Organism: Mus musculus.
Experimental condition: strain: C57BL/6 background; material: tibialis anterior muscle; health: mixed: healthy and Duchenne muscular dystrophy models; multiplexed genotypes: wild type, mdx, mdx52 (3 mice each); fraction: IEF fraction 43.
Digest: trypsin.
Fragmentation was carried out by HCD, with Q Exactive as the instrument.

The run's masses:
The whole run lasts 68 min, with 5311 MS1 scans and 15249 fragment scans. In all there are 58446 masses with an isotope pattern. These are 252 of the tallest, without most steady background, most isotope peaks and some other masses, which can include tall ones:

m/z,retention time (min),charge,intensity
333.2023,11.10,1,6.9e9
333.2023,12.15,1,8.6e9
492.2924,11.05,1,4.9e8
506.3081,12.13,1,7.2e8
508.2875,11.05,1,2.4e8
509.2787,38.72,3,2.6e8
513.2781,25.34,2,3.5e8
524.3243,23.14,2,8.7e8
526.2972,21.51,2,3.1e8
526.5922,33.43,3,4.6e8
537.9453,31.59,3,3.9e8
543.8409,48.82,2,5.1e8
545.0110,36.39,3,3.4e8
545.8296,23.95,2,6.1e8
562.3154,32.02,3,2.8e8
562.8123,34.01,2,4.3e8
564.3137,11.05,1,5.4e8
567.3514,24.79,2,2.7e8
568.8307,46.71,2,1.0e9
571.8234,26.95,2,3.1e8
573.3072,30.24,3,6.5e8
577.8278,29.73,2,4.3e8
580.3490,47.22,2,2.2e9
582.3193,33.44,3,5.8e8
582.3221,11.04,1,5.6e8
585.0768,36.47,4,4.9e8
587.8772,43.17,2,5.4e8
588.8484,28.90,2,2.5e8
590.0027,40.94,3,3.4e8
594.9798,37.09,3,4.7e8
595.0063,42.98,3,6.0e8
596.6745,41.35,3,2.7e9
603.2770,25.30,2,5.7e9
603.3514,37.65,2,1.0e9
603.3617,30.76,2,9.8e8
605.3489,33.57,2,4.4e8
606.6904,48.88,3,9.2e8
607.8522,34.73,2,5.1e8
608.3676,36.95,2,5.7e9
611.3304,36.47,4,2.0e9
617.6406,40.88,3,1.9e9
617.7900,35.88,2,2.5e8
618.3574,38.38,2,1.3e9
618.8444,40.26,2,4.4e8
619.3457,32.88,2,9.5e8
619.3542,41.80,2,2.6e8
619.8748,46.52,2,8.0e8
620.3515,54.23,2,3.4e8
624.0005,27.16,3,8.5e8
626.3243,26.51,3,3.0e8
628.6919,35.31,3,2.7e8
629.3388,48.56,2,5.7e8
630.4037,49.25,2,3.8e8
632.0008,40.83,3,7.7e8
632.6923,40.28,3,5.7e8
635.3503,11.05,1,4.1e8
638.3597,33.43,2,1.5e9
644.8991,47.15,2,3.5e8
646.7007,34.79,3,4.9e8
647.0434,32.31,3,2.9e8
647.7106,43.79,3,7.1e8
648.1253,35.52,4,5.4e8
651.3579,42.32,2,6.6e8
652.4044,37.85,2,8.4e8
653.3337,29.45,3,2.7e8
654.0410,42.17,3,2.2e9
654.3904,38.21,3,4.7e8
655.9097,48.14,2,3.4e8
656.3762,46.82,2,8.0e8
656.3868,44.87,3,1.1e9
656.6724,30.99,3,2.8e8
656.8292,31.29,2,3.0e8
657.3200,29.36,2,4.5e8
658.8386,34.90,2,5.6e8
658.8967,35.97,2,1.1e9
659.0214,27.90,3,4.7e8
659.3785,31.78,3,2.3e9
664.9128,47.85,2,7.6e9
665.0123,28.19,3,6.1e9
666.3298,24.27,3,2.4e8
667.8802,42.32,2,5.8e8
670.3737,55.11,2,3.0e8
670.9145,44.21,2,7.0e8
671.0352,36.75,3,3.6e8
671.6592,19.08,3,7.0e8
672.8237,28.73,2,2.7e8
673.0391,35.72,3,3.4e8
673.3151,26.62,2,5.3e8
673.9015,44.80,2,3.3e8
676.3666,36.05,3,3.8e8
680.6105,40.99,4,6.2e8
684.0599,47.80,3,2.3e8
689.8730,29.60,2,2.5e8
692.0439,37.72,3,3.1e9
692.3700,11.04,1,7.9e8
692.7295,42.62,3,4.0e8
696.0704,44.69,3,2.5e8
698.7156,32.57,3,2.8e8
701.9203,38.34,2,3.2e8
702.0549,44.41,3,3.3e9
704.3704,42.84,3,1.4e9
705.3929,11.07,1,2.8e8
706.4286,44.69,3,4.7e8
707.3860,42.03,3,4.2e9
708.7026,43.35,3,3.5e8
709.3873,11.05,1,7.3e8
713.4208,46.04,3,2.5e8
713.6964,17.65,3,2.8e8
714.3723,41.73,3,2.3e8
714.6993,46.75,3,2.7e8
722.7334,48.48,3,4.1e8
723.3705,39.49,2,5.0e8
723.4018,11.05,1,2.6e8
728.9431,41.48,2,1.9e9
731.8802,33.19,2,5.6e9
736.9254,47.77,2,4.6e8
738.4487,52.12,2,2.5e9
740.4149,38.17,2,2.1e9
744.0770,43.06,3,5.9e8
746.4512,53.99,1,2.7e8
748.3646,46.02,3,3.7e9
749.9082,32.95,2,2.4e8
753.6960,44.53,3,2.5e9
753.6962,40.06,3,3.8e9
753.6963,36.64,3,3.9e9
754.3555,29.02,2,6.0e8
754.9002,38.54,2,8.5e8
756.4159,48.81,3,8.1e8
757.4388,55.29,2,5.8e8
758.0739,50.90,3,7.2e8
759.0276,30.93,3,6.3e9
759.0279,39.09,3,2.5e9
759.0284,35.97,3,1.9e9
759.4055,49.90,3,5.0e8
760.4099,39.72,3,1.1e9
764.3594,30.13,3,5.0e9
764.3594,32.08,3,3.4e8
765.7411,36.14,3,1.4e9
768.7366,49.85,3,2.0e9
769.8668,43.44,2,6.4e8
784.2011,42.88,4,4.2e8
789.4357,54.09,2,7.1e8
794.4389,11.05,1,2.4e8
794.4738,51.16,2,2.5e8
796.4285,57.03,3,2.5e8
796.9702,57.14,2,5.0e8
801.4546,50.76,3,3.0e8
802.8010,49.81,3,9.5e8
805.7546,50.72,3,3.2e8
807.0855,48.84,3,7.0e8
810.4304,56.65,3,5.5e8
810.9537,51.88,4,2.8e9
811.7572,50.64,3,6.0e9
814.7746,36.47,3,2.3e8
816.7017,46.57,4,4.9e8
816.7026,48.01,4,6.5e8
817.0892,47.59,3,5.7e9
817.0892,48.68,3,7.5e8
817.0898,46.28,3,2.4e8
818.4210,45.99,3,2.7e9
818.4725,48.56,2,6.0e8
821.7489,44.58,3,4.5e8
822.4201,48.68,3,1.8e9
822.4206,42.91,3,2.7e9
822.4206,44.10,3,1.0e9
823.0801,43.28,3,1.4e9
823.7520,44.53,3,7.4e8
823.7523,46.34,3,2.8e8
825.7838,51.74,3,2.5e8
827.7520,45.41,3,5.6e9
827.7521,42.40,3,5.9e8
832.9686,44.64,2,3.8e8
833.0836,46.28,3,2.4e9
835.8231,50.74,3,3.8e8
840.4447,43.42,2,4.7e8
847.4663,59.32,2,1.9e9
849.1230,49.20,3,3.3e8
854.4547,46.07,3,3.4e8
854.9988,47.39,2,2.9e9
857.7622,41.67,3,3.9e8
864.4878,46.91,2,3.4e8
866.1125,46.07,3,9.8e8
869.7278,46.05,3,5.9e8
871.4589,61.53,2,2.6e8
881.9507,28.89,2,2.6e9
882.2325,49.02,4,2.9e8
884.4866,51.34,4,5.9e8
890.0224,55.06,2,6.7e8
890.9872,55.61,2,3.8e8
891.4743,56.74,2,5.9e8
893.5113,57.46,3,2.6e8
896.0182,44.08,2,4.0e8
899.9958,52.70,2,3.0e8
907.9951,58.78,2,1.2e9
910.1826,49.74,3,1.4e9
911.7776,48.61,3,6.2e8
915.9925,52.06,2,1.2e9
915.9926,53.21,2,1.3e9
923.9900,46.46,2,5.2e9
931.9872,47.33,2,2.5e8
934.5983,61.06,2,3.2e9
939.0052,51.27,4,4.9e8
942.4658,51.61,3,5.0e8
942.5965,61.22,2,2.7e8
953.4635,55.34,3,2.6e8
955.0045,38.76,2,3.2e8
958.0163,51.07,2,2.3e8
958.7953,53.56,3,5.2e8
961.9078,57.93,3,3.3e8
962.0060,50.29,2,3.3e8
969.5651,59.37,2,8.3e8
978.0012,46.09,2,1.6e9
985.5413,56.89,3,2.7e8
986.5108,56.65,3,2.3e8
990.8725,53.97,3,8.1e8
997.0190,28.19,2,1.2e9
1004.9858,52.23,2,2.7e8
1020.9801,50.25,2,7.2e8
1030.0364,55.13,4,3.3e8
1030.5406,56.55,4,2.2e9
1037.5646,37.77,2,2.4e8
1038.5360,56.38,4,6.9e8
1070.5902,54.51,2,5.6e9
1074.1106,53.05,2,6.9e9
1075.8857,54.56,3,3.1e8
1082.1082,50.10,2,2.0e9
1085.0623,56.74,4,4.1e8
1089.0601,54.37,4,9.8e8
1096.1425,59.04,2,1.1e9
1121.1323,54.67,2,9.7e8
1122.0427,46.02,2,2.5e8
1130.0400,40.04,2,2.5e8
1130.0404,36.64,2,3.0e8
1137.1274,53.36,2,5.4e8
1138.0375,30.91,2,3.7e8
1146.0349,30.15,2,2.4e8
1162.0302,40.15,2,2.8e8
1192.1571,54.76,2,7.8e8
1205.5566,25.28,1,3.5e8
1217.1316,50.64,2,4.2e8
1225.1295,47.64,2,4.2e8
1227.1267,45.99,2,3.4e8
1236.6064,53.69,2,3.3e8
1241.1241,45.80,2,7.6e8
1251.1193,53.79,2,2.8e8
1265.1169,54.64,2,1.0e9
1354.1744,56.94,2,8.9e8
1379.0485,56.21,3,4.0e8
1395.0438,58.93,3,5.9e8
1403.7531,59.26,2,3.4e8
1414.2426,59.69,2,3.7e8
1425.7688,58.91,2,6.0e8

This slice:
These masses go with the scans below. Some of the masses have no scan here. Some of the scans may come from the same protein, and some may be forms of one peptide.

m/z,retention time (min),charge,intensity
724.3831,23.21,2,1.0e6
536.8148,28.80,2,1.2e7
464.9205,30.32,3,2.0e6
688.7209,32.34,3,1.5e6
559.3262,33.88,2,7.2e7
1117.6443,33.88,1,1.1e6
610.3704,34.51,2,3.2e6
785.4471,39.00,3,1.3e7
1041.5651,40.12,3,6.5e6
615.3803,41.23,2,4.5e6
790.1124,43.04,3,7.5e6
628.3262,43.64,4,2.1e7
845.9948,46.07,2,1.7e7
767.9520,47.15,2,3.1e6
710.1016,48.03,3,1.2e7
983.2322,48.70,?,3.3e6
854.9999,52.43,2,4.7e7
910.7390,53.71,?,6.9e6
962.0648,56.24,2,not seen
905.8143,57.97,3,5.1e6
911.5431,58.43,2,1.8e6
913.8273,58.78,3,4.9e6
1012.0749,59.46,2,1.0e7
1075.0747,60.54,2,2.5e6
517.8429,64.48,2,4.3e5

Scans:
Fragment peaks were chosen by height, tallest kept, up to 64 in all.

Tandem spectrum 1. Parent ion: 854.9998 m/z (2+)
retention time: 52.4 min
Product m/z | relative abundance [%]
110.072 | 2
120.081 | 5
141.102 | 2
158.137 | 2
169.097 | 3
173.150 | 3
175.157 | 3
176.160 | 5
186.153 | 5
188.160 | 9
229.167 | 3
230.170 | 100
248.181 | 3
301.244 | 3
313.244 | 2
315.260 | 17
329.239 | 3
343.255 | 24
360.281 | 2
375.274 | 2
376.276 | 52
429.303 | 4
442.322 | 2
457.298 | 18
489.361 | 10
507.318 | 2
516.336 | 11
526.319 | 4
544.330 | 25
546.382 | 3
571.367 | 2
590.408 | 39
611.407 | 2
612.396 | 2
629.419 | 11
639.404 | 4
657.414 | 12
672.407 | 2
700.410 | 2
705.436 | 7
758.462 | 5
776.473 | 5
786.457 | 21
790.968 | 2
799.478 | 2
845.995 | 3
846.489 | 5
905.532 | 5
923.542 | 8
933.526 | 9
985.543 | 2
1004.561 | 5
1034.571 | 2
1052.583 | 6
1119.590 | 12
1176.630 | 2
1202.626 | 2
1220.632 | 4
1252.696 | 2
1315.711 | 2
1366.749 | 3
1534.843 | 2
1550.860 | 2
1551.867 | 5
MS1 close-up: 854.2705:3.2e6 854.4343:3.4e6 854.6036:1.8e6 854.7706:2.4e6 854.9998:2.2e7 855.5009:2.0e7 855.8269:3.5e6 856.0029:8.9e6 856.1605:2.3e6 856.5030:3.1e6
Candidate sequences:
  [TMT6plex]-LNSIEFADTIK[TMT6plex], 99%
From: Transferrin receptor protein 1 (Tfrc, Q62351)
Fragment matches:
  120.081 F immonium
  230.170 tag ion
  315.260 a_1
  343.255 b_1
  376.276 y_1
  429.303 a_2
  457.298 b_2
  489.361 y_2
  516.336 a_3
  526.319 b_3-H2O
  544.330 b_3
  590.408 y_3
  629.419 a_4
  639.404 b_4-H2O
  657.414 b_4
  705.436 y_4
  758.462 y_5-H2O
  776.473 y_5
  786.457 b_5
  845.995 prec-H2O^2
  846.489 prec-NH3^2
  905.532 y_6-H2O
  923.542 y_6
  933.526 b_6
  1004.561 b_7
  1034.571 y_7-H2O
  1052.583 y_7
  1119.590 b_8
  1202.626 b_9-H2O
  1220.632 b_9
  1252.696 y_9
  1315.711 b_10-H2O
  1366.749 y_10

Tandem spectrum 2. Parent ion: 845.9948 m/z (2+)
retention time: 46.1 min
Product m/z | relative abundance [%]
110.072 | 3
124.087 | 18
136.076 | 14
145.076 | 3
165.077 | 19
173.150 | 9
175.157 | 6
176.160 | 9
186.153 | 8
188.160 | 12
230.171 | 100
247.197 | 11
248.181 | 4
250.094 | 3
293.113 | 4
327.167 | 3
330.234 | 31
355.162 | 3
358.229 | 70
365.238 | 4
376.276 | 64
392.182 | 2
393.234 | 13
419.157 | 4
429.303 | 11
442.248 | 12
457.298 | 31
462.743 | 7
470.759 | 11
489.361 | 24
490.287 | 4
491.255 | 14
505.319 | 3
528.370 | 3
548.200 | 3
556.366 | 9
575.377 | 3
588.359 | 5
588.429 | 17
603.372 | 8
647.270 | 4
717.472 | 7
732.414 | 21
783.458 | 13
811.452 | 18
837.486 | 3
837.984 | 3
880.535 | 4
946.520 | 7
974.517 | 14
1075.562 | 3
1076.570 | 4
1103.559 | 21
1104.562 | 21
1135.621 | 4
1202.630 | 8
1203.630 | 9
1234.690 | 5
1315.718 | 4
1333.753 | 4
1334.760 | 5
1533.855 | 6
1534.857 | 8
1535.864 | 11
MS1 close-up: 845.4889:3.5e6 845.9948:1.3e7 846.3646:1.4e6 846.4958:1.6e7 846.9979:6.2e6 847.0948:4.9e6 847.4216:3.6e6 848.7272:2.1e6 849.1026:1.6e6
Candidate sequences:
  [TMT6plex]-QVVD[Dehydrated]SAYEVIK[TMT6plex], 65%
  [TMT6plex]-QVVDS[Dehydrated]AYEVIK[TMT6plex], 20%
  something unlisted, 15%
From: L-lactate dehydrogenase A chain (Ldha, P06151)
Fragment matches for the leading candidate:
  136.076 Y immonium
  230.171 tag ion
  293.113 internal YE
  330.234 a_1
  355.162 internal VD[Dehydrated]SA
  358.229 b_1
  376.276 y_1
  392.182 internal YEV
  419.157 internal D[Dehydrated]SAY
  429.303 a_2
  457.298 b_2
  489.361 y_2
  528.370 a_3
  556.366 b_3
  588.429 y_3
  717.472 y_4
  783.458 a_6
  811.452 b_6
  837.486 prec-NH3^2
  837.984 prec-NH3^2+i
  880.535 y_5
  946.520 a_7
  974.517 b_7
  1075.562 a_8
  1076.570 a_8+i
  1103.559 b_8
  1104.562 b_8+i
  1135.621 y_8
  1202.630 b_9
  1203.630 b_9+i
  1234.690 y_9
  1315.718 b_10
  1333.753 y_10
  1334.760 y_10+i

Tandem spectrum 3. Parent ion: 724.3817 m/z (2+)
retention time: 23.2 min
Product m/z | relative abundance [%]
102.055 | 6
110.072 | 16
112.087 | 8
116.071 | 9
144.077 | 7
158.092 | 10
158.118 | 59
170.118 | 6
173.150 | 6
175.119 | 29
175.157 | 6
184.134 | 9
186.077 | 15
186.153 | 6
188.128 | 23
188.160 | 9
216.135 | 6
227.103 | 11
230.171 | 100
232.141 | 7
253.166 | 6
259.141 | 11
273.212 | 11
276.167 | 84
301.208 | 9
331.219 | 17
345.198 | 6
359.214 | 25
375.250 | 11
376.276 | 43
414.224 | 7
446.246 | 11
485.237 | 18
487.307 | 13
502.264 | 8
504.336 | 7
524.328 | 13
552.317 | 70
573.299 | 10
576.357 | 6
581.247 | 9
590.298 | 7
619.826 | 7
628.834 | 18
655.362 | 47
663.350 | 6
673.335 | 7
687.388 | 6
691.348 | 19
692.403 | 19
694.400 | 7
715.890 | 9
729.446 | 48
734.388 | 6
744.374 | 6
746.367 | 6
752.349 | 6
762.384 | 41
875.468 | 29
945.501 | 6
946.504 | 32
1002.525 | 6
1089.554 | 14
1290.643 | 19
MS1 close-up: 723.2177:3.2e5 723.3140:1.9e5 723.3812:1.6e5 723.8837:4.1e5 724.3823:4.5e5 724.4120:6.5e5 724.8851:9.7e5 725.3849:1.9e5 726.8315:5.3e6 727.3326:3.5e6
Candidate sequences:
  [TMT6plex]-ESSGTAIAPETR, 99%
From: NEDD4-like E3 ubiquitin-protein ligase WWP2 (Wwp2, Q9DBH0)
Fragment matches:
  102.055 E immonium
  112.087 R-NH3 immonium
  158.092 y_1-NH3
  175.119 y_1
  230.171 tag ion
  259.141 y_2-NH3
  276.167 y_2
  331.219 a_1
  359.214 b_1
  446.246 b_2
  485.237 y_4-NH3
  502.264 y_4
  573.299 y_5
  590.298 b_4
  663.350 a_5
  673.335 b_5-H2O
  691.348 b_5
  734.388 a_6
  744.374 b_6-H2O
  762.384 b_6
  875.468 b_7
  946.504 b_8
  1002.525 y_10
  1089.554 y_11

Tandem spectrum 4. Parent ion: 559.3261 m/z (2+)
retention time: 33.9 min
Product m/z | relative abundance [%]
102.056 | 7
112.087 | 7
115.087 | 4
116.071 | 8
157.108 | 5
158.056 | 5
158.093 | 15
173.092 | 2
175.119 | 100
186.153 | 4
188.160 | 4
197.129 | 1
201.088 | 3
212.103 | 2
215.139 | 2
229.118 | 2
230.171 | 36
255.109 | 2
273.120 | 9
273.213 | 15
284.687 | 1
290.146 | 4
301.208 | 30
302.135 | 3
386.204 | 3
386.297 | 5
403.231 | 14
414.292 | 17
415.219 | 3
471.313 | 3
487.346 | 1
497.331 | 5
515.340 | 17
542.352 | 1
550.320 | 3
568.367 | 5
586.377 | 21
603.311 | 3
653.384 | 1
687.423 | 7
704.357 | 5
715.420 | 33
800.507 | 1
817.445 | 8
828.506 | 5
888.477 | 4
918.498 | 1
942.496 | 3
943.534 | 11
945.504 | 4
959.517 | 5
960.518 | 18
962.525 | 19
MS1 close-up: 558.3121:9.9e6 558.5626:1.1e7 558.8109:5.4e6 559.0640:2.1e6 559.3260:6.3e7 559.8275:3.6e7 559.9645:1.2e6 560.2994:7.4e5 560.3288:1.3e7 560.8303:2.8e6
Candidate sequences:
  [TMT6plex]-ALTAEIDR, 99%
From: Arginine--tRNA ligase, cytoplasmic (Rars1, Q9D0I9)
Fragment matches:
  102.056 E immonium
  112.087 R-NH3 immonium
  157.108 y_1-H2O
  158.093 y_1-NH3
  173.092 internal TA
  175.119 y_1
  197.129 internal LT-H2O
  201.088 internal AE
  215.139 internal LT
  229.118 internal ID
  230.171 tag ion
  273.120 y_2-NH3
  273.213 a_1
  290.146 y_2
  301.208 b_1
  302.135 internal TAE
  386.204 y_3-NH3
  386.297 a_2
  403.231 y_3
  414.292 b_2
  415.219 internal LTAE
  487.346 a_3
  497.331 b_3-H2O
  515.340 b_3
  550.320 prec-H2O^2
  568.367 b_4-H2O
  586.377 b_4
  603.311 y_5
  687.423 a_5
  704.357 y_6
  715.420 b_5
  800.507 a_6
  817.445 y_7
  828.506 b_6
  943.534 b_7

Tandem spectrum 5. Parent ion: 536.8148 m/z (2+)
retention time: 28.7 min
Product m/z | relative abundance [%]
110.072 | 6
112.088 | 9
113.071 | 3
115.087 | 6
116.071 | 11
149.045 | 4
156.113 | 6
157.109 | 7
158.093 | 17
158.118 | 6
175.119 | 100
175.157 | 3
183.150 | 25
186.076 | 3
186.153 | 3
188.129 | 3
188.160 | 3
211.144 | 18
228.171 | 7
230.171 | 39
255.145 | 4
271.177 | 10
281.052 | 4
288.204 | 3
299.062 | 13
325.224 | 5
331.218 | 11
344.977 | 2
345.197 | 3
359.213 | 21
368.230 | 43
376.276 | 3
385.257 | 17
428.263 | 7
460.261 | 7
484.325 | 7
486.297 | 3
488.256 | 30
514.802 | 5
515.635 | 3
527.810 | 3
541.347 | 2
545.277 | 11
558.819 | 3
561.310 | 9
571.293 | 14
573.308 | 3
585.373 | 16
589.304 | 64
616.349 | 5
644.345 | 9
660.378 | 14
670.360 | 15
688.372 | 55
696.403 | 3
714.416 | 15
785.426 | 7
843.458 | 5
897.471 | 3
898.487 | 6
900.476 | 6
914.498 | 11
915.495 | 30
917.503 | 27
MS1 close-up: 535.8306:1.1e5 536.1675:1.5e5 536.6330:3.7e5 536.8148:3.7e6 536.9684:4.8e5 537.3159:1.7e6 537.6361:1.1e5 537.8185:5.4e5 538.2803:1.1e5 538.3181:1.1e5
Candidate sequences:
  [TMT6plex]-EETVPLR, 99%
From: Proteasome subunit beta type-1 (Psmb1, O09061)
Fragment matches:
  112.088 R-NH3 immonium
  157.109 y_1-H2O
  158.093 y_1-NH3
  175.119 y_1
  183.150 internal PL-CO
  211.144 internal PL
  230.171 tag ion
  271.177 y_2-NH3
  288.204 y_2
  331.218 a_1
  359.213 b_1
  368.230 y_3-NH3
  385.257 y_3
  460.261 a_2
  484.325 y_4
  488.256 b_2
  527.810 prec-H2O^2
  561.310 a_3
  571.293 b_3-H2O
  585.373 y_5
  589.304 b_3
  660.378 a_4
  670.360 b_4-H2O
  688.372 b_4
  696.403 y_6-H2O
  714.416 y_6
  785.426 b_5

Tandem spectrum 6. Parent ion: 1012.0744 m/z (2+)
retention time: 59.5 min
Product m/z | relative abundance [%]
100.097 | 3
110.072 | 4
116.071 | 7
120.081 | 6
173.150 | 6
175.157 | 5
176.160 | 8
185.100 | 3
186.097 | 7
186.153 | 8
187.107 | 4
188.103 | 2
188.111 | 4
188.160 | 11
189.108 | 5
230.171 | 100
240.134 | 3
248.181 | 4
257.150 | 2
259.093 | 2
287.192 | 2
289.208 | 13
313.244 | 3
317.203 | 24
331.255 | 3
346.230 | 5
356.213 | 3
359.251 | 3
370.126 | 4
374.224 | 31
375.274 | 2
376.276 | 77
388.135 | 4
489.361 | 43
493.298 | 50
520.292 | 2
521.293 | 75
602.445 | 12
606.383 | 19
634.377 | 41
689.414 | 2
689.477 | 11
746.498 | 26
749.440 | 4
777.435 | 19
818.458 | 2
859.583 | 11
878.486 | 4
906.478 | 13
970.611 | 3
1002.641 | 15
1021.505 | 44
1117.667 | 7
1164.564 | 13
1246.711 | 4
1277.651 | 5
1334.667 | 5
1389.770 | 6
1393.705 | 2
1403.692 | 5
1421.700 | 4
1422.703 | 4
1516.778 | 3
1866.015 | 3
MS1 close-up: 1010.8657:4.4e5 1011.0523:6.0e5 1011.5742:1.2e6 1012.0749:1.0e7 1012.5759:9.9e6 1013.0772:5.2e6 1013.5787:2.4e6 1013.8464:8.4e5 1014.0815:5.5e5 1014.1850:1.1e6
Candidate sequences:
  [TMT6plex]-SGFIE[Methyl]EDE[Methyl]LGSILK[TMT6plex], 90%
From: Parvalbumin alpha (Pvalb, P32848)
Fragment matches:
  120.081 F immonium
  230.171 tag ion
  257.150 internal IE[Methyl]
  259.093 internal DE[Methyl]
  289.208 a_1
  317.203 b_1
  346.230 a_2
  356.213 b_2-H2O
  359.251 y_1-NH3
  370.126 internal E[Methyl]ED-H2O
  374.224 b_2
  376.276 y_1
  388.135 internal E[Methyl]ED
  489.361 y_2
  493.298 a_3
  521.293 b_3
  602.445 y_3
  606.383 a_4
  634.377 b_4
  689.477 y_4
  746.498 y_5
  749.440 a_5
  777.435 b_5
  859.583 y_6
  878.486 a_6
  906.478 b_6
  1002.641 y_7
  1021.505 b_7
  1117.667 y_8
  1164.564 b_8
  1246.711 y_9
  1277.651 b_9
  1334.667 b_10
  1389.770 y_10
  1393.705 a_11
  1403.692 b_11-H2O
  1421.700 b_11
  1422.703 b_11+i
  1516.778 b_12-H2O

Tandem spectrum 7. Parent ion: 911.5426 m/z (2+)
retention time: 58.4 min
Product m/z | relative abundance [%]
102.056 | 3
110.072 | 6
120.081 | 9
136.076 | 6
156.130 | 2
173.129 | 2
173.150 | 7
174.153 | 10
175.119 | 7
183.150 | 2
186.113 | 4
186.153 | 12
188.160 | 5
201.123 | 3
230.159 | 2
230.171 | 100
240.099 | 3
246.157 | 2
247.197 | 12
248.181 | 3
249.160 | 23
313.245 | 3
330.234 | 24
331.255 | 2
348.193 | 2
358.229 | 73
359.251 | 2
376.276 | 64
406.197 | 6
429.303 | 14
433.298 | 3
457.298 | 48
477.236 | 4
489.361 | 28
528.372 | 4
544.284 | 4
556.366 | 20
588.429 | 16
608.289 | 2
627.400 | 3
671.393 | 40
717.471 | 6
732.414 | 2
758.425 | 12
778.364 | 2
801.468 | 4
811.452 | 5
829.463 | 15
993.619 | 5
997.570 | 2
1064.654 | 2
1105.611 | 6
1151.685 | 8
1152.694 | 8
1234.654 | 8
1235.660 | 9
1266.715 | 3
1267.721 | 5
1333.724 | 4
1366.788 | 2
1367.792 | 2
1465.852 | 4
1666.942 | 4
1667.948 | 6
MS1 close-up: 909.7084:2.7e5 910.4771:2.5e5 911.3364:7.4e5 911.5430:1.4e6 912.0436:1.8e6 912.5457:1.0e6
Candidate sequences:
  [TMT6plex]-QVVDSAYEIVK[TMT6plex]L, 40%
  [TMT6plex]-QVVDSAYEVIK[TMT6plex]L, 35%
  something unlisted, 25%
Fragment matches for the leading candidate:
  102.056 E immonium
  136.076 Y immonium
  230.171 tag ion
  330.234 a_1
  358.229 b_1
  406.197 internal YEI
  429.303 a_2
  457.298 b_2
  477.236 internal AYEI
  489.361 y_2
  528.372 a_3
  556.366 b_3
  588.429 y_3
  671.393 b_4
  758.425 b_5
  801.468 a_6
  811.452 b_6-H2O
  829.463 b_6
  993.619 y_6
  1064.654 y_7
  1151.685 y_8
  1152.694 y_8+i
  1234.654 b_9
  1235.660 b_9+i
  1266.715 y_9
  1333.724 b_10

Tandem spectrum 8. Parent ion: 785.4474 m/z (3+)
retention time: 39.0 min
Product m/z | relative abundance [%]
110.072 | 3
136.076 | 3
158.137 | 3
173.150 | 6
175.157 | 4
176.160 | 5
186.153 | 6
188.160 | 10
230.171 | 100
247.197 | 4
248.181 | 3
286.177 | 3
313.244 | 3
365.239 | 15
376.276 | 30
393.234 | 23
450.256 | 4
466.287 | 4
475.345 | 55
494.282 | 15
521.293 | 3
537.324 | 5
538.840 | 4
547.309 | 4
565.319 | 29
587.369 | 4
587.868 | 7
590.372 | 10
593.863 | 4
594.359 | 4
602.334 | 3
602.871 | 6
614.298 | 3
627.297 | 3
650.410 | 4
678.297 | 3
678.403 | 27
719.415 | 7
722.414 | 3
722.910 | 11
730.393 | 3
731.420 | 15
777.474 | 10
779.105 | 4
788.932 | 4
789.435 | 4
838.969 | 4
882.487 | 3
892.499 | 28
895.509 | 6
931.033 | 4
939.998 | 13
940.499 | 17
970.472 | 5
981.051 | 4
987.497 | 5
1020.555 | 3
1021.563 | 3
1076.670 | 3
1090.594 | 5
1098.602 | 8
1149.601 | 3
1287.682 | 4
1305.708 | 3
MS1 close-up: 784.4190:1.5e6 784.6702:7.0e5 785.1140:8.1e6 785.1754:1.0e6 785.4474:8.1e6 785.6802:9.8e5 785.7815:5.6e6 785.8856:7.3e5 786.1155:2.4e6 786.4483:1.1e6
Candidate sequences:
  [TMT6plex]-YTALVDQEEK[TMT6plex]EDVK[TMT6plex], 90%
From: ATP synthase peripheral stalk subunit d, mitochondrial (Atp5pd, Q9DCX2)
Fragment matches:
  136.076 Y immonium
  230.171 tag ion
  286.177 internal TAL
  365.239 a_1
  376.276 y_1
  393.234 b_1
  466.287 a_2
  475.345 y_2
  494.282 b_2
  537.324 a_3
  538.840 y_5^2
  547.309 b_3-H2O
  565.319 b_3
  590.372 y_3
  594.359 y_6-H2O^2
  602.334 internal K[TMT6plex]ED
  650.410 a_4
  678.403 b_4
  719.415 y_4
  722.910 y_8-H2O^2
  777.474 b_5
  892.499 b_6
  895.509 y_11^2
  940.499 b_12^2
  1020.555 b_7
  1021.563 b_7+i
  1076.670 y_5
  1149.601 b_8

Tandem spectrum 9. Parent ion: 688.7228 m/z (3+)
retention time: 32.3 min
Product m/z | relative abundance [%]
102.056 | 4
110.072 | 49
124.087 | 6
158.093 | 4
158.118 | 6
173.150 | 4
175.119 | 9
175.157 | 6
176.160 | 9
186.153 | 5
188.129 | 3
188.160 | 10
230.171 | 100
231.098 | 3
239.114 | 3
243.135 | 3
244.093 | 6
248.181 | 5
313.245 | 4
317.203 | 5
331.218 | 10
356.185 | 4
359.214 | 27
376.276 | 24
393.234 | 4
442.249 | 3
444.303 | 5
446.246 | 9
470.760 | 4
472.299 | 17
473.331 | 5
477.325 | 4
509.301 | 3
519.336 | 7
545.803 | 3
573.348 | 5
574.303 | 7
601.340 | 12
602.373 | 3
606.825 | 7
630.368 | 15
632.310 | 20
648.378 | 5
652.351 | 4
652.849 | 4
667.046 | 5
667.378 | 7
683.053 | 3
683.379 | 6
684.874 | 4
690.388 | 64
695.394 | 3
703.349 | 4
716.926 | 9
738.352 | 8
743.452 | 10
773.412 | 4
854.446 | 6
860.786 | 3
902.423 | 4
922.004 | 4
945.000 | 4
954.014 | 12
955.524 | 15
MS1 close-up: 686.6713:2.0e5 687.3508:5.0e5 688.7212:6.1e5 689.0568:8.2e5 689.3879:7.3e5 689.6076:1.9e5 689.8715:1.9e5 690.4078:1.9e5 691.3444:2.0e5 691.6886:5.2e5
Candidate sequences:
  [TMT6plex]-SEADAEK[TMT6plex]NLEE[Methyl]K[TMT6plex], 90%
From: Nucleolin (Ncl, P09405)
Fragment matches:
  102.056 E immonium
  230.171 tag ion
  317.203 b_1
  376.276 y_1
  446.246 b_2
  519.336 y_2
  630.368 y_3-H2O
  632.310 b_4
  648.378 y_3
  652.351 b_8^2
  652.849 b_8^2+i
  703.349 b_5
  716.926 y_8^2
  743.452 y_4-H2O
  773.412 b_10^2

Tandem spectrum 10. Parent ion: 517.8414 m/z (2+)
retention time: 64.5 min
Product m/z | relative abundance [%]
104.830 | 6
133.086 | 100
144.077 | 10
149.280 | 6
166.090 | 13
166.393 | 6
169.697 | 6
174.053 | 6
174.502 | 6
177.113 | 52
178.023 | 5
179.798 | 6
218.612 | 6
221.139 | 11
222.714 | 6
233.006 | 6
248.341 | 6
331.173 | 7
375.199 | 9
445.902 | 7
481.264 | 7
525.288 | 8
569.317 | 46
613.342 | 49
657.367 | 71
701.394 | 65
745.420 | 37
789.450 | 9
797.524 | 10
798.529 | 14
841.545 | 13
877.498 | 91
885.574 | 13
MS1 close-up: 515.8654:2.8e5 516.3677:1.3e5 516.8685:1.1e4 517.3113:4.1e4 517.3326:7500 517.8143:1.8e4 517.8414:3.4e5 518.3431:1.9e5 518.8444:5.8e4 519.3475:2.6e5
Candidate sequences: none found

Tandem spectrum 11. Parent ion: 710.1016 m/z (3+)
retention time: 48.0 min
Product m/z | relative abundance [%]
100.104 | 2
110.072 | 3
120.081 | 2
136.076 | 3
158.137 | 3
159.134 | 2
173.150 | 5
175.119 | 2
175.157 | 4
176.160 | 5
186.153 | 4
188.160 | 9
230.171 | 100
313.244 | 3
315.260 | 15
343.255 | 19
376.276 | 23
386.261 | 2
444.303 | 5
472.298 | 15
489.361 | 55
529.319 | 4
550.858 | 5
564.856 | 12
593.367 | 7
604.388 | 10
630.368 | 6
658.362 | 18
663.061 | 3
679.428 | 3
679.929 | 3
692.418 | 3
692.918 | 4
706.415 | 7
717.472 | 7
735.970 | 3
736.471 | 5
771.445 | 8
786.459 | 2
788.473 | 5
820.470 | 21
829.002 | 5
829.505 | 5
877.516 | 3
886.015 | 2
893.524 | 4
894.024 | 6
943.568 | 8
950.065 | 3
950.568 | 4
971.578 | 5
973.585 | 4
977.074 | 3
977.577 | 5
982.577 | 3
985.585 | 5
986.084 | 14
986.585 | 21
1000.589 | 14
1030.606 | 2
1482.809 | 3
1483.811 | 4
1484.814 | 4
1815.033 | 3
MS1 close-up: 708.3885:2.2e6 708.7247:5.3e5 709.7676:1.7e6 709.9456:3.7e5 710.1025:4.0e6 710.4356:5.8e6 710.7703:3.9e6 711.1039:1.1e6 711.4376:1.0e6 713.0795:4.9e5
Candidate sequences:
  [TMT6plex]-IEGELK[TMT6plex]GPELDLK[TMT6plex], 99%
From: AHNAK nucleoprotein (Ahnak, E9Q616)
Fragment matches:
  230.171 tag ion
  315.260 a_1
  343.255 b_1
  376.276 y_1
  444.303 a_2
  472.298 b_2
  489.361 y_2
  529.319 b_3
  564.856 b_6^2
  593.367 b_7^2
  604.388 y_3
  630.368 a_4
  658.362 b_4
  679.428 y_8^2
  679.929 y_8^2+i
  706.415 b_9^2
  717.472 y_4
  735.970 y_9^2
  736.471 y_9^2+i
  771.445 b_5
  820.470 b_11^2
  829.002 y_11^2
  829.505 y_11^2+i
  893.524 y_12^2
  894.024 y_12^2+i
  943.568 y_6
  982.577 y_7-H2O
  1000.589 y_7

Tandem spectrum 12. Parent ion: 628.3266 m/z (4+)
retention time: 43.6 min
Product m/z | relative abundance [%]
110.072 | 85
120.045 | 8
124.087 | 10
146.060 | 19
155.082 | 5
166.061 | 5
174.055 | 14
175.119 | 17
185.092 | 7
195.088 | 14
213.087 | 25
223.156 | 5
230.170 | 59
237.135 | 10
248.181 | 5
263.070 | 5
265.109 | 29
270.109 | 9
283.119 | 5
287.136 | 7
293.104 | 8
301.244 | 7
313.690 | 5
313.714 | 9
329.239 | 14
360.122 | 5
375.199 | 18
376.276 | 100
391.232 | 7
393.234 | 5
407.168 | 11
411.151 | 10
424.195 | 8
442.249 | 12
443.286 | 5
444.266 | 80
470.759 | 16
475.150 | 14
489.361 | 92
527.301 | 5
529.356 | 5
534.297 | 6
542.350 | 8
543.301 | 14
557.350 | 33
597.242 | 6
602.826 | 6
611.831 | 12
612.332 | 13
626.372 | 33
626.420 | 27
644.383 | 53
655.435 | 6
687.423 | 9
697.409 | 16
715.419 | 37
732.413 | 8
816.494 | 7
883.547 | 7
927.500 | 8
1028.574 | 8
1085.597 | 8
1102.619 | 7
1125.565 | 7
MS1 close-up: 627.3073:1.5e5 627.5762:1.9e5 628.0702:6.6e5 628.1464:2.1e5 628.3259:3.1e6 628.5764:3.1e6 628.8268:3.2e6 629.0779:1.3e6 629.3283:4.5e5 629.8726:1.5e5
Candidate sequences:
  [TMT6plex]-VDISAPDM[Oxidation]DVHGPDW[Trp->Kynurenin]HLK[TMT6plex], 90%
From: AHNAK nucleoprotein (Ahnak, E9Q616)
Fragment matches:
  110.072 H immonium
  155.082 internal GP
  185.092 internal PD-CO
  195.088 internal HG
  213.087 internal PD
  230.170 tag ion
  237.135 internal VH
  263.070 internal DM[Oxidation]
  270.109 internal GPD
  301.244 a_1
  313.714 y_3^2
  329.239 b_1
  360.122 internal PDM[Oxidation]
  376.276 y_1
  407.168 internal HGPD
  444.266 b_2
  475.150 internal PDM[Oxidation]D
  489.361 y_2
  529.356 a_3
  534.297 y_7-H2O^2
  543.301 y_7^2
  557.350 b_3
  602.826 y_8-H2O^2
  611.831 y_8^2
  612.332 y_8^2+i
  626.372 b_4-H2O
  626.420 y_3
  644.383 b_4
  687.423 a_5
  697.409 b_5-H2O
  715.419 b_5
  816.494 y_4
  927.500 b_7
  1028.574 y_6
  1085.597 y_7
  1125.565 b_9-CH4SO

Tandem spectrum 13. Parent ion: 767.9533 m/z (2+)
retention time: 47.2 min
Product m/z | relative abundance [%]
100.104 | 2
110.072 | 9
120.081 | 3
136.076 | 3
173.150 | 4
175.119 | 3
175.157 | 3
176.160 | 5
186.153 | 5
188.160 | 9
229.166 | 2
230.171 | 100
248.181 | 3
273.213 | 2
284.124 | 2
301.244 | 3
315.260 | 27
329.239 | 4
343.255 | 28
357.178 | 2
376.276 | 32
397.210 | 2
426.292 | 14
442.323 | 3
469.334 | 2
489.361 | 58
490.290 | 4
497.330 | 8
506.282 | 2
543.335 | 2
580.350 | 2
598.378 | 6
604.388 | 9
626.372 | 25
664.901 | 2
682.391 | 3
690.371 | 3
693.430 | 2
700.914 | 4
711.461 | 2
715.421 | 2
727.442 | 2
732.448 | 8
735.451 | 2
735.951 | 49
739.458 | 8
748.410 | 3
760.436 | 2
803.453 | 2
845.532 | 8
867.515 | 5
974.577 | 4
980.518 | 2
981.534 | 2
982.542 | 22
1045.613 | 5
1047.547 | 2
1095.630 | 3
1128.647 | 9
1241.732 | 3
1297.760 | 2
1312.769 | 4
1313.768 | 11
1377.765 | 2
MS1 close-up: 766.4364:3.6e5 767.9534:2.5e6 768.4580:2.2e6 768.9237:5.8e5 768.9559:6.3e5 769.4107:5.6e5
Candidate sequences:
  [TMT6plex]-LM[Oxidation]AEIQDLK[TMT6plex], 99%
From: THO complex subunit 5 homolog (Thoc5, Q8BKT7)
Fragment matches:
  230.171 tag ion
  315.260 a_1
  343.255 b_1
  357.178 internal IQD
  376.276 y_1
  426.292 b_2-CH4SO
  489.361 y_2
  490.290 b_2
  497.330 b_3-CH4SO
  604.388 y_3
  626.372 b_4-CH4SO
  690.371 b_4
  715.421 y_4-NH3
  732.448 y_4
  735.951 prec-CH4SO^2
  739.458 b_5-CH4SO
  803.453 b_5
  845.532 y_5
  867.515 b_6-CH4SO
  974.577 y_6
  982.542 b_7-CH4SO
  1045.613 y_7
  1095.630 b_8-CH4SO
  1128.647 y_8-CH4SO

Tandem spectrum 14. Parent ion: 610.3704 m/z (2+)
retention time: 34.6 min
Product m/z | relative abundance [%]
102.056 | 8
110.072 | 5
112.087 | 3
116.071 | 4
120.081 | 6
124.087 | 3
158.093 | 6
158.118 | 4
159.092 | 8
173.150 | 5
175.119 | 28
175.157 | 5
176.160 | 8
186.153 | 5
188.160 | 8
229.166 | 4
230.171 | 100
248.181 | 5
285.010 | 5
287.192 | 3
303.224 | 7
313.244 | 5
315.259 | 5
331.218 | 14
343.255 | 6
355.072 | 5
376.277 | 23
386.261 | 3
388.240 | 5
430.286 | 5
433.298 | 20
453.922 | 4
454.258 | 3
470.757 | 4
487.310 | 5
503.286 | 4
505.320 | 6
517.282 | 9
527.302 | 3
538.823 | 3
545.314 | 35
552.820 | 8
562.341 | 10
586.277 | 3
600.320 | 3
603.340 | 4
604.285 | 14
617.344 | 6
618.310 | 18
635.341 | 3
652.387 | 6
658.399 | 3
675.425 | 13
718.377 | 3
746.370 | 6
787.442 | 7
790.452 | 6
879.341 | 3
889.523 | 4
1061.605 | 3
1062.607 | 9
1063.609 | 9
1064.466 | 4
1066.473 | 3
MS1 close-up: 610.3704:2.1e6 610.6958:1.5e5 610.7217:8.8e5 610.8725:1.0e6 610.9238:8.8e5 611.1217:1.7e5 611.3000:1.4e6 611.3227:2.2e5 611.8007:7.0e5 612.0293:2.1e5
Candidate sequences:
  [TMT6plex]-TVDIEGK[TMT6plex], 99%
From: Ras-related protein Rab-13 (Rab13, Q9DD03)
Fragment matches:
  102.056 E immonium
  230.171 tag ion
  303.224 a_1
  331.218 b_1
  376.277 y_1
  430.286 b_2
  433.298 y_2
  527.302 b_3-H2O
  545.314 b_3
  562.341 y_3
  658.399 b_4
  675.425 y_4
  787.442 b_5
  790.452 y_5
  889.523 y_6
Probable co-eluting peptide: [TMT6plex]-IC[Carbamidomethyl]DQWDR/2 at m/z 611.30, with y_1 175.119, b_2 503.286, y_4 604.285, b_3 618.310, b_4 746.370, y_6 879.341

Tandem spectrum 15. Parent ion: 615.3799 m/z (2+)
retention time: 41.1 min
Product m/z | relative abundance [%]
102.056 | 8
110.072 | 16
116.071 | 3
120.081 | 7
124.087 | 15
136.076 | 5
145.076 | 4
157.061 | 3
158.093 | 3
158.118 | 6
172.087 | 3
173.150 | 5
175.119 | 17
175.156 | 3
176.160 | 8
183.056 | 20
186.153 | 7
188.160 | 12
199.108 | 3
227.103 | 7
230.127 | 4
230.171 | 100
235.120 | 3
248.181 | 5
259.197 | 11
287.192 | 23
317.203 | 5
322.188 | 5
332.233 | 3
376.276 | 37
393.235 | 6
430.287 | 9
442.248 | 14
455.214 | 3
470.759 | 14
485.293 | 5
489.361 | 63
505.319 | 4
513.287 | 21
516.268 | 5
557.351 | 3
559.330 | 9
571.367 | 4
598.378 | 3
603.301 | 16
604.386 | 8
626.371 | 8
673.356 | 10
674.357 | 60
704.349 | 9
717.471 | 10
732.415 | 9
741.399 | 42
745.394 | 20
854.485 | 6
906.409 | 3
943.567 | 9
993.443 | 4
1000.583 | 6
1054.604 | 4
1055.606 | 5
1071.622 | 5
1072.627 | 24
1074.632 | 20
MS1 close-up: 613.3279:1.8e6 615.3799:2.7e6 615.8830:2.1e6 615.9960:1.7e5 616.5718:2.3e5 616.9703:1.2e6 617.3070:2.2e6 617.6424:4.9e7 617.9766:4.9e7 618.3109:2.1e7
Against scan 11, the neutral mass is about 898.54 Da lighter. The peaks in common include that scan's y_1, y_2, y_3, y_4 and y_6.
Candidate sequences:
  [TMT6plex]-GPELDLK[TMT6plex], 95%
From: AHNAK nucleoprotein (Ahnak, E9Q616)
Fragment matches:
  102.056 E immonium
  230.171 tag ion
  259.197 a_1
  287.192 b_1
  376.276 y_1
  455.214 internal PELD
  485.293 a_3
  489.361 y_2
  513.287 b_3
  598.378 a_4
  604.386 y_3
  626.371 b_4
  717.471 y_4
  741.399 b_5
  854.485 b_6
  943.567 y_6

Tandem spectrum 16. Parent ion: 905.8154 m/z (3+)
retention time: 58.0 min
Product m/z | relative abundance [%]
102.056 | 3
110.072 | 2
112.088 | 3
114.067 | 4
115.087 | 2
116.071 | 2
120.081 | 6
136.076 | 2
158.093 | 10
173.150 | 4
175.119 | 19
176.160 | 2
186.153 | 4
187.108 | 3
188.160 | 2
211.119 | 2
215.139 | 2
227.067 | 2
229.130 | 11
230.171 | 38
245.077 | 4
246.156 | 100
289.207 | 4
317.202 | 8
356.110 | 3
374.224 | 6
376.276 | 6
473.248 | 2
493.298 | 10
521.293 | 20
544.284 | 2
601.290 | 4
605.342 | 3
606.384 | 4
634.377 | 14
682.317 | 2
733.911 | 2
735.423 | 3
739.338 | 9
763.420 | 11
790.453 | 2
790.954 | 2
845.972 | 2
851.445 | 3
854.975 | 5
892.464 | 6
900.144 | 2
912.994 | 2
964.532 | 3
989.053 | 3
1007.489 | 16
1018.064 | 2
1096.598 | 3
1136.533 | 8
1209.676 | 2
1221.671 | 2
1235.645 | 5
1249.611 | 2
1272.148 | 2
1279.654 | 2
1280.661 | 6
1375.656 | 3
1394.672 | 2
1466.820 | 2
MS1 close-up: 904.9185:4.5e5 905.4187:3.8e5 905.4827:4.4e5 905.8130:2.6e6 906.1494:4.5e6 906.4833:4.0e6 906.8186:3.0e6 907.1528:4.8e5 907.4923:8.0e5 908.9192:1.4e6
Compared with scan 6, this peptide measures about 692.29 Da heavier. The peaks in common include scan 6's b_1, b_2, b_3 and b_4.
Candidate sequences:
  [TMT6plex]-SGFIEEDELGSILK[TMT6plex]GFSSDAR, 99%
From: Parvalbumin alpha (Pvalb, P32848)
Fragment matches:
  102.056 E immonium
  112.088 R-NH3 immonium
  120.081 F immonium
  158.093 y_1-NH3
  175.119 y_1
  227.067 internal ED-H2O
  229.130 y_2-NH3
  230.171 tag ion
  245.077 internal ED
  246.156 y_2
  289.207 a_1
  317.202 b_1
  374.224 b_2
  493.298 a_3
  521.293 b_3
  605.342 y_9^2
  606.384 a_4
  634.377 b_4
  682.317 y_6
  733.911 y_12^2
  735.423 a_5
  739.338 y_7
  763.420 b_5
  790.453 y_13^2
  790.954 y_13^2+i
  845.972 y_14-H2O^2
  854.975 y_14^2
  892.464 b_6
  900.144 prec-NH3^3
  989.053 b_14^2
  1007.489 b_7
  1096.598 y_8
  1136.533 b_8
  1209.676 y_9
  1235.645 b_19^2
  1249.611 b_9
  1375.656 b_11-H2O
  1466.820 y_12

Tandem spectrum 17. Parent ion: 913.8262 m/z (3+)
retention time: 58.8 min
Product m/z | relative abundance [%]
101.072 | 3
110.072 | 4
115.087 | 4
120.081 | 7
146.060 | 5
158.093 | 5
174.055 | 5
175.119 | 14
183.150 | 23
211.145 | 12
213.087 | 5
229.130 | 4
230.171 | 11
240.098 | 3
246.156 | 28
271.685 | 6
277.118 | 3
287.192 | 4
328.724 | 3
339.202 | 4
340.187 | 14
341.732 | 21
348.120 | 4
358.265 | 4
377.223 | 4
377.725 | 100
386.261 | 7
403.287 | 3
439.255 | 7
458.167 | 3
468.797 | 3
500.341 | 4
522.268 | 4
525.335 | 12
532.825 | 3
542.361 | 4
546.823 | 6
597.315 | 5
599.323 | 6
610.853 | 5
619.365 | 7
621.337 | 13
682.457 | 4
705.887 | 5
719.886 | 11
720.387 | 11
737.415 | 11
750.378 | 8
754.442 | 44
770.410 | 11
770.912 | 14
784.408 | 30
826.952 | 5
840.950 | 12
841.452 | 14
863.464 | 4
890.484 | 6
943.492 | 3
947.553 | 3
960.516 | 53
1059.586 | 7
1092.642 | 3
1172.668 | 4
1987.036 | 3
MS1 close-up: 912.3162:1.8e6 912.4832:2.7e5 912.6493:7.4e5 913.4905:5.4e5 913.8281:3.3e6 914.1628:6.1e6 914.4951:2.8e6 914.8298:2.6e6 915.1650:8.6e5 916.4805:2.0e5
Candidate sequences:
  [TMT6plex]-GVRPDPLQQW[Dioxidation]ELVPIEVFEAR, 90%
From: Myotubularin-related protein 5 (Sbf1, Q6ZPE2)
Fragment matches:
  101.072 Q immonium
  120.081 F immonium
  158.093 y_1-NH3
  175.119 y_1
  183.150 internal PL-CO
  211.145 internal PL
  213.087 internal PD
  229.130 y_2-NH3
  230.171 tag ion
  246.156 y_2
  271.685 b_3^2
  277.118 internal FE
  287.192 b_1
  339.202 internal PLQ
  340.187 internal PIE
  348.120 internal W[Dioxidation]E
  358.265 a_2
  377.725 b_5^2
  386.261 b_2
  439.255 internal ELVP
  522.268 y_4
  525.335 b_3-NH3
  542.361 b_3
  546.823 b_8^2
  610.853 b_9^2
  621.337 y_5
  719.886 b_10^2
  720.387 b_10^2+i
  737.415 b_5-NH3
  750.378 y_6
  754.442 b_5
  784.408 b_11^2
  840.950 b_12^2
  841.452 b_12^2+i
  863.464 y_7
  890.484 b_13^2
  943.492 y_8-NH3
  947.553 b_7-NH3
  960.516 y_8
  1059.586 y_9
  1092.642 b_8
  1172.668 y_10

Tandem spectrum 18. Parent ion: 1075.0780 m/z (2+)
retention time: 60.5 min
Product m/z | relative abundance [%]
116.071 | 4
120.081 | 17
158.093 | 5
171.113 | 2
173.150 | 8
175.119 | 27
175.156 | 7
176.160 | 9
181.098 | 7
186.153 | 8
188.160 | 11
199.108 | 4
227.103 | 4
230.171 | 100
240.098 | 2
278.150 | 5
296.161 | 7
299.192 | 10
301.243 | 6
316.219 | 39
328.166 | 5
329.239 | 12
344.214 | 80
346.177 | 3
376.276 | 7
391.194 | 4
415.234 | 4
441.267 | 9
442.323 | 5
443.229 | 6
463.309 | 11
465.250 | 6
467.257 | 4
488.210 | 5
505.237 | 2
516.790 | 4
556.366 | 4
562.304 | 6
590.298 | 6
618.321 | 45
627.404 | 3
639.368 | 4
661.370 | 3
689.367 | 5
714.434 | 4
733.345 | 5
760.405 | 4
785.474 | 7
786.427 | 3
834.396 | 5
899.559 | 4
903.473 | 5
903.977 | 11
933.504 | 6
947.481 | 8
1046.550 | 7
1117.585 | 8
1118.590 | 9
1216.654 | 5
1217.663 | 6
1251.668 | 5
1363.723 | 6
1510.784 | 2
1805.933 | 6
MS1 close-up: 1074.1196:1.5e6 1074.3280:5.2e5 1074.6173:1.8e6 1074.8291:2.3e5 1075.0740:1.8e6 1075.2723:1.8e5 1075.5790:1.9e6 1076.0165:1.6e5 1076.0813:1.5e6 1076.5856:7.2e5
Candidate sequences:
  [TMT6plex]-NPPTFFVAVLTDINSER, 99%
From: Myotubularin-related protein 5 (Sbf1, Q6ZPE2)
Fragment matches:
  120.081 F immonium
  158.093 y_1-NH3
  171.113 internal VA
  175.119 y_1
  181.098 internal PT-H2O
  199.108 internal PT
  230.171 tag ion
  278.150 internal PPT-H2O
  296.161 internal PPT
  316.219 a_1
  328.166 internal PTF-H2O
  344.214 b_1
  346.177 internal PTF
  391.194 y_3
  441.267 b_2
  443.229 internal PPTF
  465.250 internal FFVA
  488.210 y_4-NH3
  505.237 y_4
  590.298 internal PPTFF
  618.321 y_5
  639.368 b_4
  689.367 internal PPTFFV
  733.345 y_6
  834.396 y_7
  903.473 y_16^2
  933.504 b_6
  947.481 y_8
  1046.550 y_9
  1117.585 y_10
  1118.590 y_10+i
  1216.654 y_11
  1217.663 y_11+i
  1363.723 y_12
  1510.784 y_13
  1805.933 y_16

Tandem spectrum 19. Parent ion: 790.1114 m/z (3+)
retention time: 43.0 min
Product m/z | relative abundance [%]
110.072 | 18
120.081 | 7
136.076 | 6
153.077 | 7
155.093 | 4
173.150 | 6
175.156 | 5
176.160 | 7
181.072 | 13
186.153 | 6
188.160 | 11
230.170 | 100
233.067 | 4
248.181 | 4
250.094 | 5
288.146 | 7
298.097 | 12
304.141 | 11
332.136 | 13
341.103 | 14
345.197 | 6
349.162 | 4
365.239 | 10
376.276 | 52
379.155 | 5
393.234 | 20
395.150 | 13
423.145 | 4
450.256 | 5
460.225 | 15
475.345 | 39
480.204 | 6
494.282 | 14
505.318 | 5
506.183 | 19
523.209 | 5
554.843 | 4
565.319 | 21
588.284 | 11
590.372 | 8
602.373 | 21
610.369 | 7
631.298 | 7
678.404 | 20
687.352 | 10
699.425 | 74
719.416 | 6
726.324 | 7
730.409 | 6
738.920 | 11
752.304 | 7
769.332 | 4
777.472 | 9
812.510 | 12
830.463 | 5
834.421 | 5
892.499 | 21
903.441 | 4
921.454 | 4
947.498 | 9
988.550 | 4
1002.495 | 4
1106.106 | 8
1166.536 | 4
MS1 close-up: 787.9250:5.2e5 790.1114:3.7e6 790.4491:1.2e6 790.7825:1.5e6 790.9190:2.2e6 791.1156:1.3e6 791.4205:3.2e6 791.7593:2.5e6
Compared with scan 8, the neutral mass is about 13.99 Da heavier. Recurring here: scan 8's b_3, b_4, b_5, b_6, y_1, y_2, y_3 and y_4. Shifted by that mass, divided by the ion's charge: scan 8's b_12^2 to 947.498.
Candidate sequences:
  [TMT6plex]-YTALVDQEE[Methyl]K[TMT6plex]EDVK[TMT6plex], 75%
  [TMT6plex]-YTALVDQE[Methyl]EK[TMT6plex]EDVK[TMT6plex], 10%
  something unlisted, 15%
From: ATP synthase peripheral stalk subunit d, mitochondrial (Atp5pd, Q9DCX2)
Fragment matches for the leading candidate:
  136.076 Y immonium
  230.170 tag ion
  365.239 a_1
  376.276 y_1
  393.234 b_1
  475.345 y_2
  494.282 b_2
  565.319 b_3
  590.372 y_3
  610.369 y_6^2
  678.404 b_4
  719.416 y_4
  730.409 y_8-NH3^2
  738.920 y_8^2
  777.472 b_5
  892.499 b_6
  947.498 b_12^2
  988.550 y_13^2

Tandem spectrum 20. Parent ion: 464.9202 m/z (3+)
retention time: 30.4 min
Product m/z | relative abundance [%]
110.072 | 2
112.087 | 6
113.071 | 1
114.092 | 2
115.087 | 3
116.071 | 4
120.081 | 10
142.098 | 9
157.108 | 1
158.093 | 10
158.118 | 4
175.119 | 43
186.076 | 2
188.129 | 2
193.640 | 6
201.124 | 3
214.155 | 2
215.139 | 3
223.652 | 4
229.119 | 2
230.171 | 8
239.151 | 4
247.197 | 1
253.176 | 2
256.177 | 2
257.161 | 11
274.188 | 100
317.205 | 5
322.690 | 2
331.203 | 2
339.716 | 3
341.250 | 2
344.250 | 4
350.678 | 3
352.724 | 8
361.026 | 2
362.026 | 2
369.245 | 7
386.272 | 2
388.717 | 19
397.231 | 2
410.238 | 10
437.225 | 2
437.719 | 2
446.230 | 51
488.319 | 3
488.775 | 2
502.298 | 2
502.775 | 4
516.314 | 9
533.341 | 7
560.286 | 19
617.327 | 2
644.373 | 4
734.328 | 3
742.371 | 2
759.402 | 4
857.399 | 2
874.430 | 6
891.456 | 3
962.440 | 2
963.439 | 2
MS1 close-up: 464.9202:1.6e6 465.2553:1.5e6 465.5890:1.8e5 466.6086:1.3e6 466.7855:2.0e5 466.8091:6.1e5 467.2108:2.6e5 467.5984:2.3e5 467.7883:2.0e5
Candidate sequences:
  [TMT6plex]-RFQDDLDVR, 99%
From: Ras GTPase-activating protein 3 (Rasa3, Q60790)
Fragment matches:
  112.087 R-NH3 immonium
  120.081 F immonium
  157.108 y_1-H2O
  158.093 y_1-NH3
  175.119 y_1
  193.640 b_1^2
  201.124 internal DL-CO
  229.119 internal DL
  230.171 tag ion
  256.177 y_2-H2O
  257.161 y_2-NH3
  274.188 y_2
  322.690 b_3-NH3^2
  331.203 b_3^2
  386.272 b_1
  388.717 b_4^2
  437.225 b_5-H2O^2
  437.719 b_5-NH3^2
  446.230 b_5^2
  502.298 y_4
  502.775 b_6^2
  516.314 b_2-NH3
  533.341 b_2
  560.286 b_7^2
  617.327 y_5
  644.373 b_3-NH3
  759.402 b_4-NH3
  874.430 b_5-NH3
  891.456 b_5

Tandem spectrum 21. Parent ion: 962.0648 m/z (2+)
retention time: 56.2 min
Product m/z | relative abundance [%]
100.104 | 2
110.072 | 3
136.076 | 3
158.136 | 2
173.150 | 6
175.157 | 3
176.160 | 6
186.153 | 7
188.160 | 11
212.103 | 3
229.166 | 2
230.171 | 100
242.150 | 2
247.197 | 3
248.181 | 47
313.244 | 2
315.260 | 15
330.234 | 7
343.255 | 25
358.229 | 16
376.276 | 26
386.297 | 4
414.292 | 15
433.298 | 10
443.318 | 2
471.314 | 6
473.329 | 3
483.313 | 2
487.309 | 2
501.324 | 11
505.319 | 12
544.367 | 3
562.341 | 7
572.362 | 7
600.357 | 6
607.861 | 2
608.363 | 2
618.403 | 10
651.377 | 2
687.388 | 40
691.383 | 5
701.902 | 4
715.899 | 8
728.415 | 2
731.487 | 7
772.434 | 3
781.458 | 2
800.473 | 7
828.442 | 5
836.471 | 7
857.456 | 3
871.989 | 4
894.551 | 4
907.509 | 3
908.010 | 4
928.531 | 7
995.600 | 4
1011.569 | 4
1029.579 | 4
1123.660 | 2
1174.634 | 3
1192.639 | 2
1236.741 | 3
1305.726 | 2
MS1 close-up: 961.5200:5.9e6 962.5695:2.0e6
Candidate sequences:
  GAINSK[TMT6plex]QLTYLEK[TMT6plex], 80%
  GAINSK[TMT6plex]QTLYLEK[TMT6plex], 10%
From: Protein tyrosine phosphatase type IVA 3 (Ptp4a3, Q9D658), if the peptide is right
Fragment matches for the leading candidate:
  136.076 Y immonium
  230.171 tag ion
  242.150 b_3
  376.276 y_1
  487.309 y_2-H2O
  505.319 y_2
  562.341 y_7^2
  618.403 y_3
  781.458 y_4
  800.473 b_6
  928.531 b_7
  995.600 y_6
  1123.660 y_7
  1305.726 b_10

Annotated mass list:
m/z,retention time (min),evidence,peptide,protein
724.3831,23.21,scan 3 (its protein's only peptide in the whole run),[TMT6plex]-ESSGTAIAPETR,Wwp2 (rests on one peptide)
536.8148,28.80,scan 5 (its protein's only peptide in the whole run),[TMT6plex]-EETVPLR,Psmb1 (rests on one peptide)
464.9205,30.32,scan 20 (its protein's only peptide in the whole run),[TMT6plex]-RFQDDLDVR,Rasa3 (rests on one peptide)
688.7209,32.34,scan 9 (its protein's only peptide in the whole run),[TMT6plex]-SEADAEK[TMT6plex]NLEE[Methyl]K[TMT6plex],Ncl (rests on one peptide)
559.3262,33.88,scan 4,[TMT6plex]-ALTAEIDR,Rars1
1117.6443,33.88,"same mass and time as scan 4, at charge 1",[TMT6plex]-ALTAEIDR,Rars1
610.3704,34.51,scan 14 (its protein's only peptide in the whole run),[TMT6plex]-TVDIEGK[TMT6plex],Rab13 (rests on one peptide)
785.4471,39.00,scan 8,[TMT6plex]-YTALVDQEEK[TMT6plex]EDVK[TMT6plex],Atp5pd
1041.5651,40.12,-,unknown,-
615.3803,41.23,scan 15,[TMT6plex]-GPELDLK[TMT6plex],Ahnak
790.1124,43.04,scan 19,[TMT6plex]-YTALVDQEE[Methyl]K[TMT6plex]EDVK[TMT6plex] (site uncertain),Atp5pd
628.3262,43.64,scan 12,[TMT6plex]-VDISAPDM[Oxidation]DVHGPDW[Trp->Kynurenin]HLK[TMT6plex],Ahnak
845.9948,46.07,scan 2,[TMT6plex]-QVVD[Dehydrated]SAYEVIK[TMT6plex] (site uncertain),Ldha
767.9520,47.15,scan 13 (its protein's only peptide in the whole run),[TMT6plex]-LM[Oxidation]AEIQDLK[TMT6plex],Thoc5 (rests on one peptide)
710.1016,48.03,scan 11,[TMT6plex]-IEGELK[TMT6plex]GPELDLK[TMT6plex],Ahnak
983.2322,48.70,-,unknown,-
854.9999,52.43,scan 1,[TMT6plex]-LNSIEFADTIK[TMT6plex],Tfrc
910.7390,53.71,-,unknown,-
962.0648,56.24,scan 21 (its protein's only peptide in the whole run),GAINSK[TMT6plex]QLTYLEK[TMT6plex] (uncertain),"Ptp4a3, if the peptide is right (rests on one peptide)"
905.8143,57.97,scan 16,[TMT6plex]-SGFIEEDELGSILK[TMT6plex]GFSSDAR,Pvalb
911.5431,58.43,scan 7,[TMT6plex]-QVVDSAYEIVK[TMT6plex]L (only a guess),-
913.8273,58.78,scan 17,[TMT6plex]-GVRPDPLQQW[Dioxidation]ELVPIEVFEAR,Sbf1
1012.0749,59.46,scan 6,[TMT6plex]-SGFIE[Methyl]EDE[Methyl]LGSILK[TMT6plex],Pvalb
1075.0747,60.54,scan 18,[TMT6plex]-NPPTFFVAVLTDINSER,Sbf1
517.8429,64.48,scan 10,unknown,-

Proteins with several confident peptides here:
- Scans 6 and 16: 2 peptides of Parvalbumin alpha (Pvalb, P32848). These scans cover residues 56-76 of its 110 residues.
- Scans 11, 12 and 15: 3 peptides of AHNAK nucleoprotein (Ahnak, E9Q616). These scans cover residues 2321-2333 and 4076-4093 of its 5656 residues.
- Scans 17 and 18: 2 peptides of Myotubularin-related protein 5 (Sbf1, Q6ZPE2). These scans cover residues 61-77 and 1337-1357 of its 1867 residues.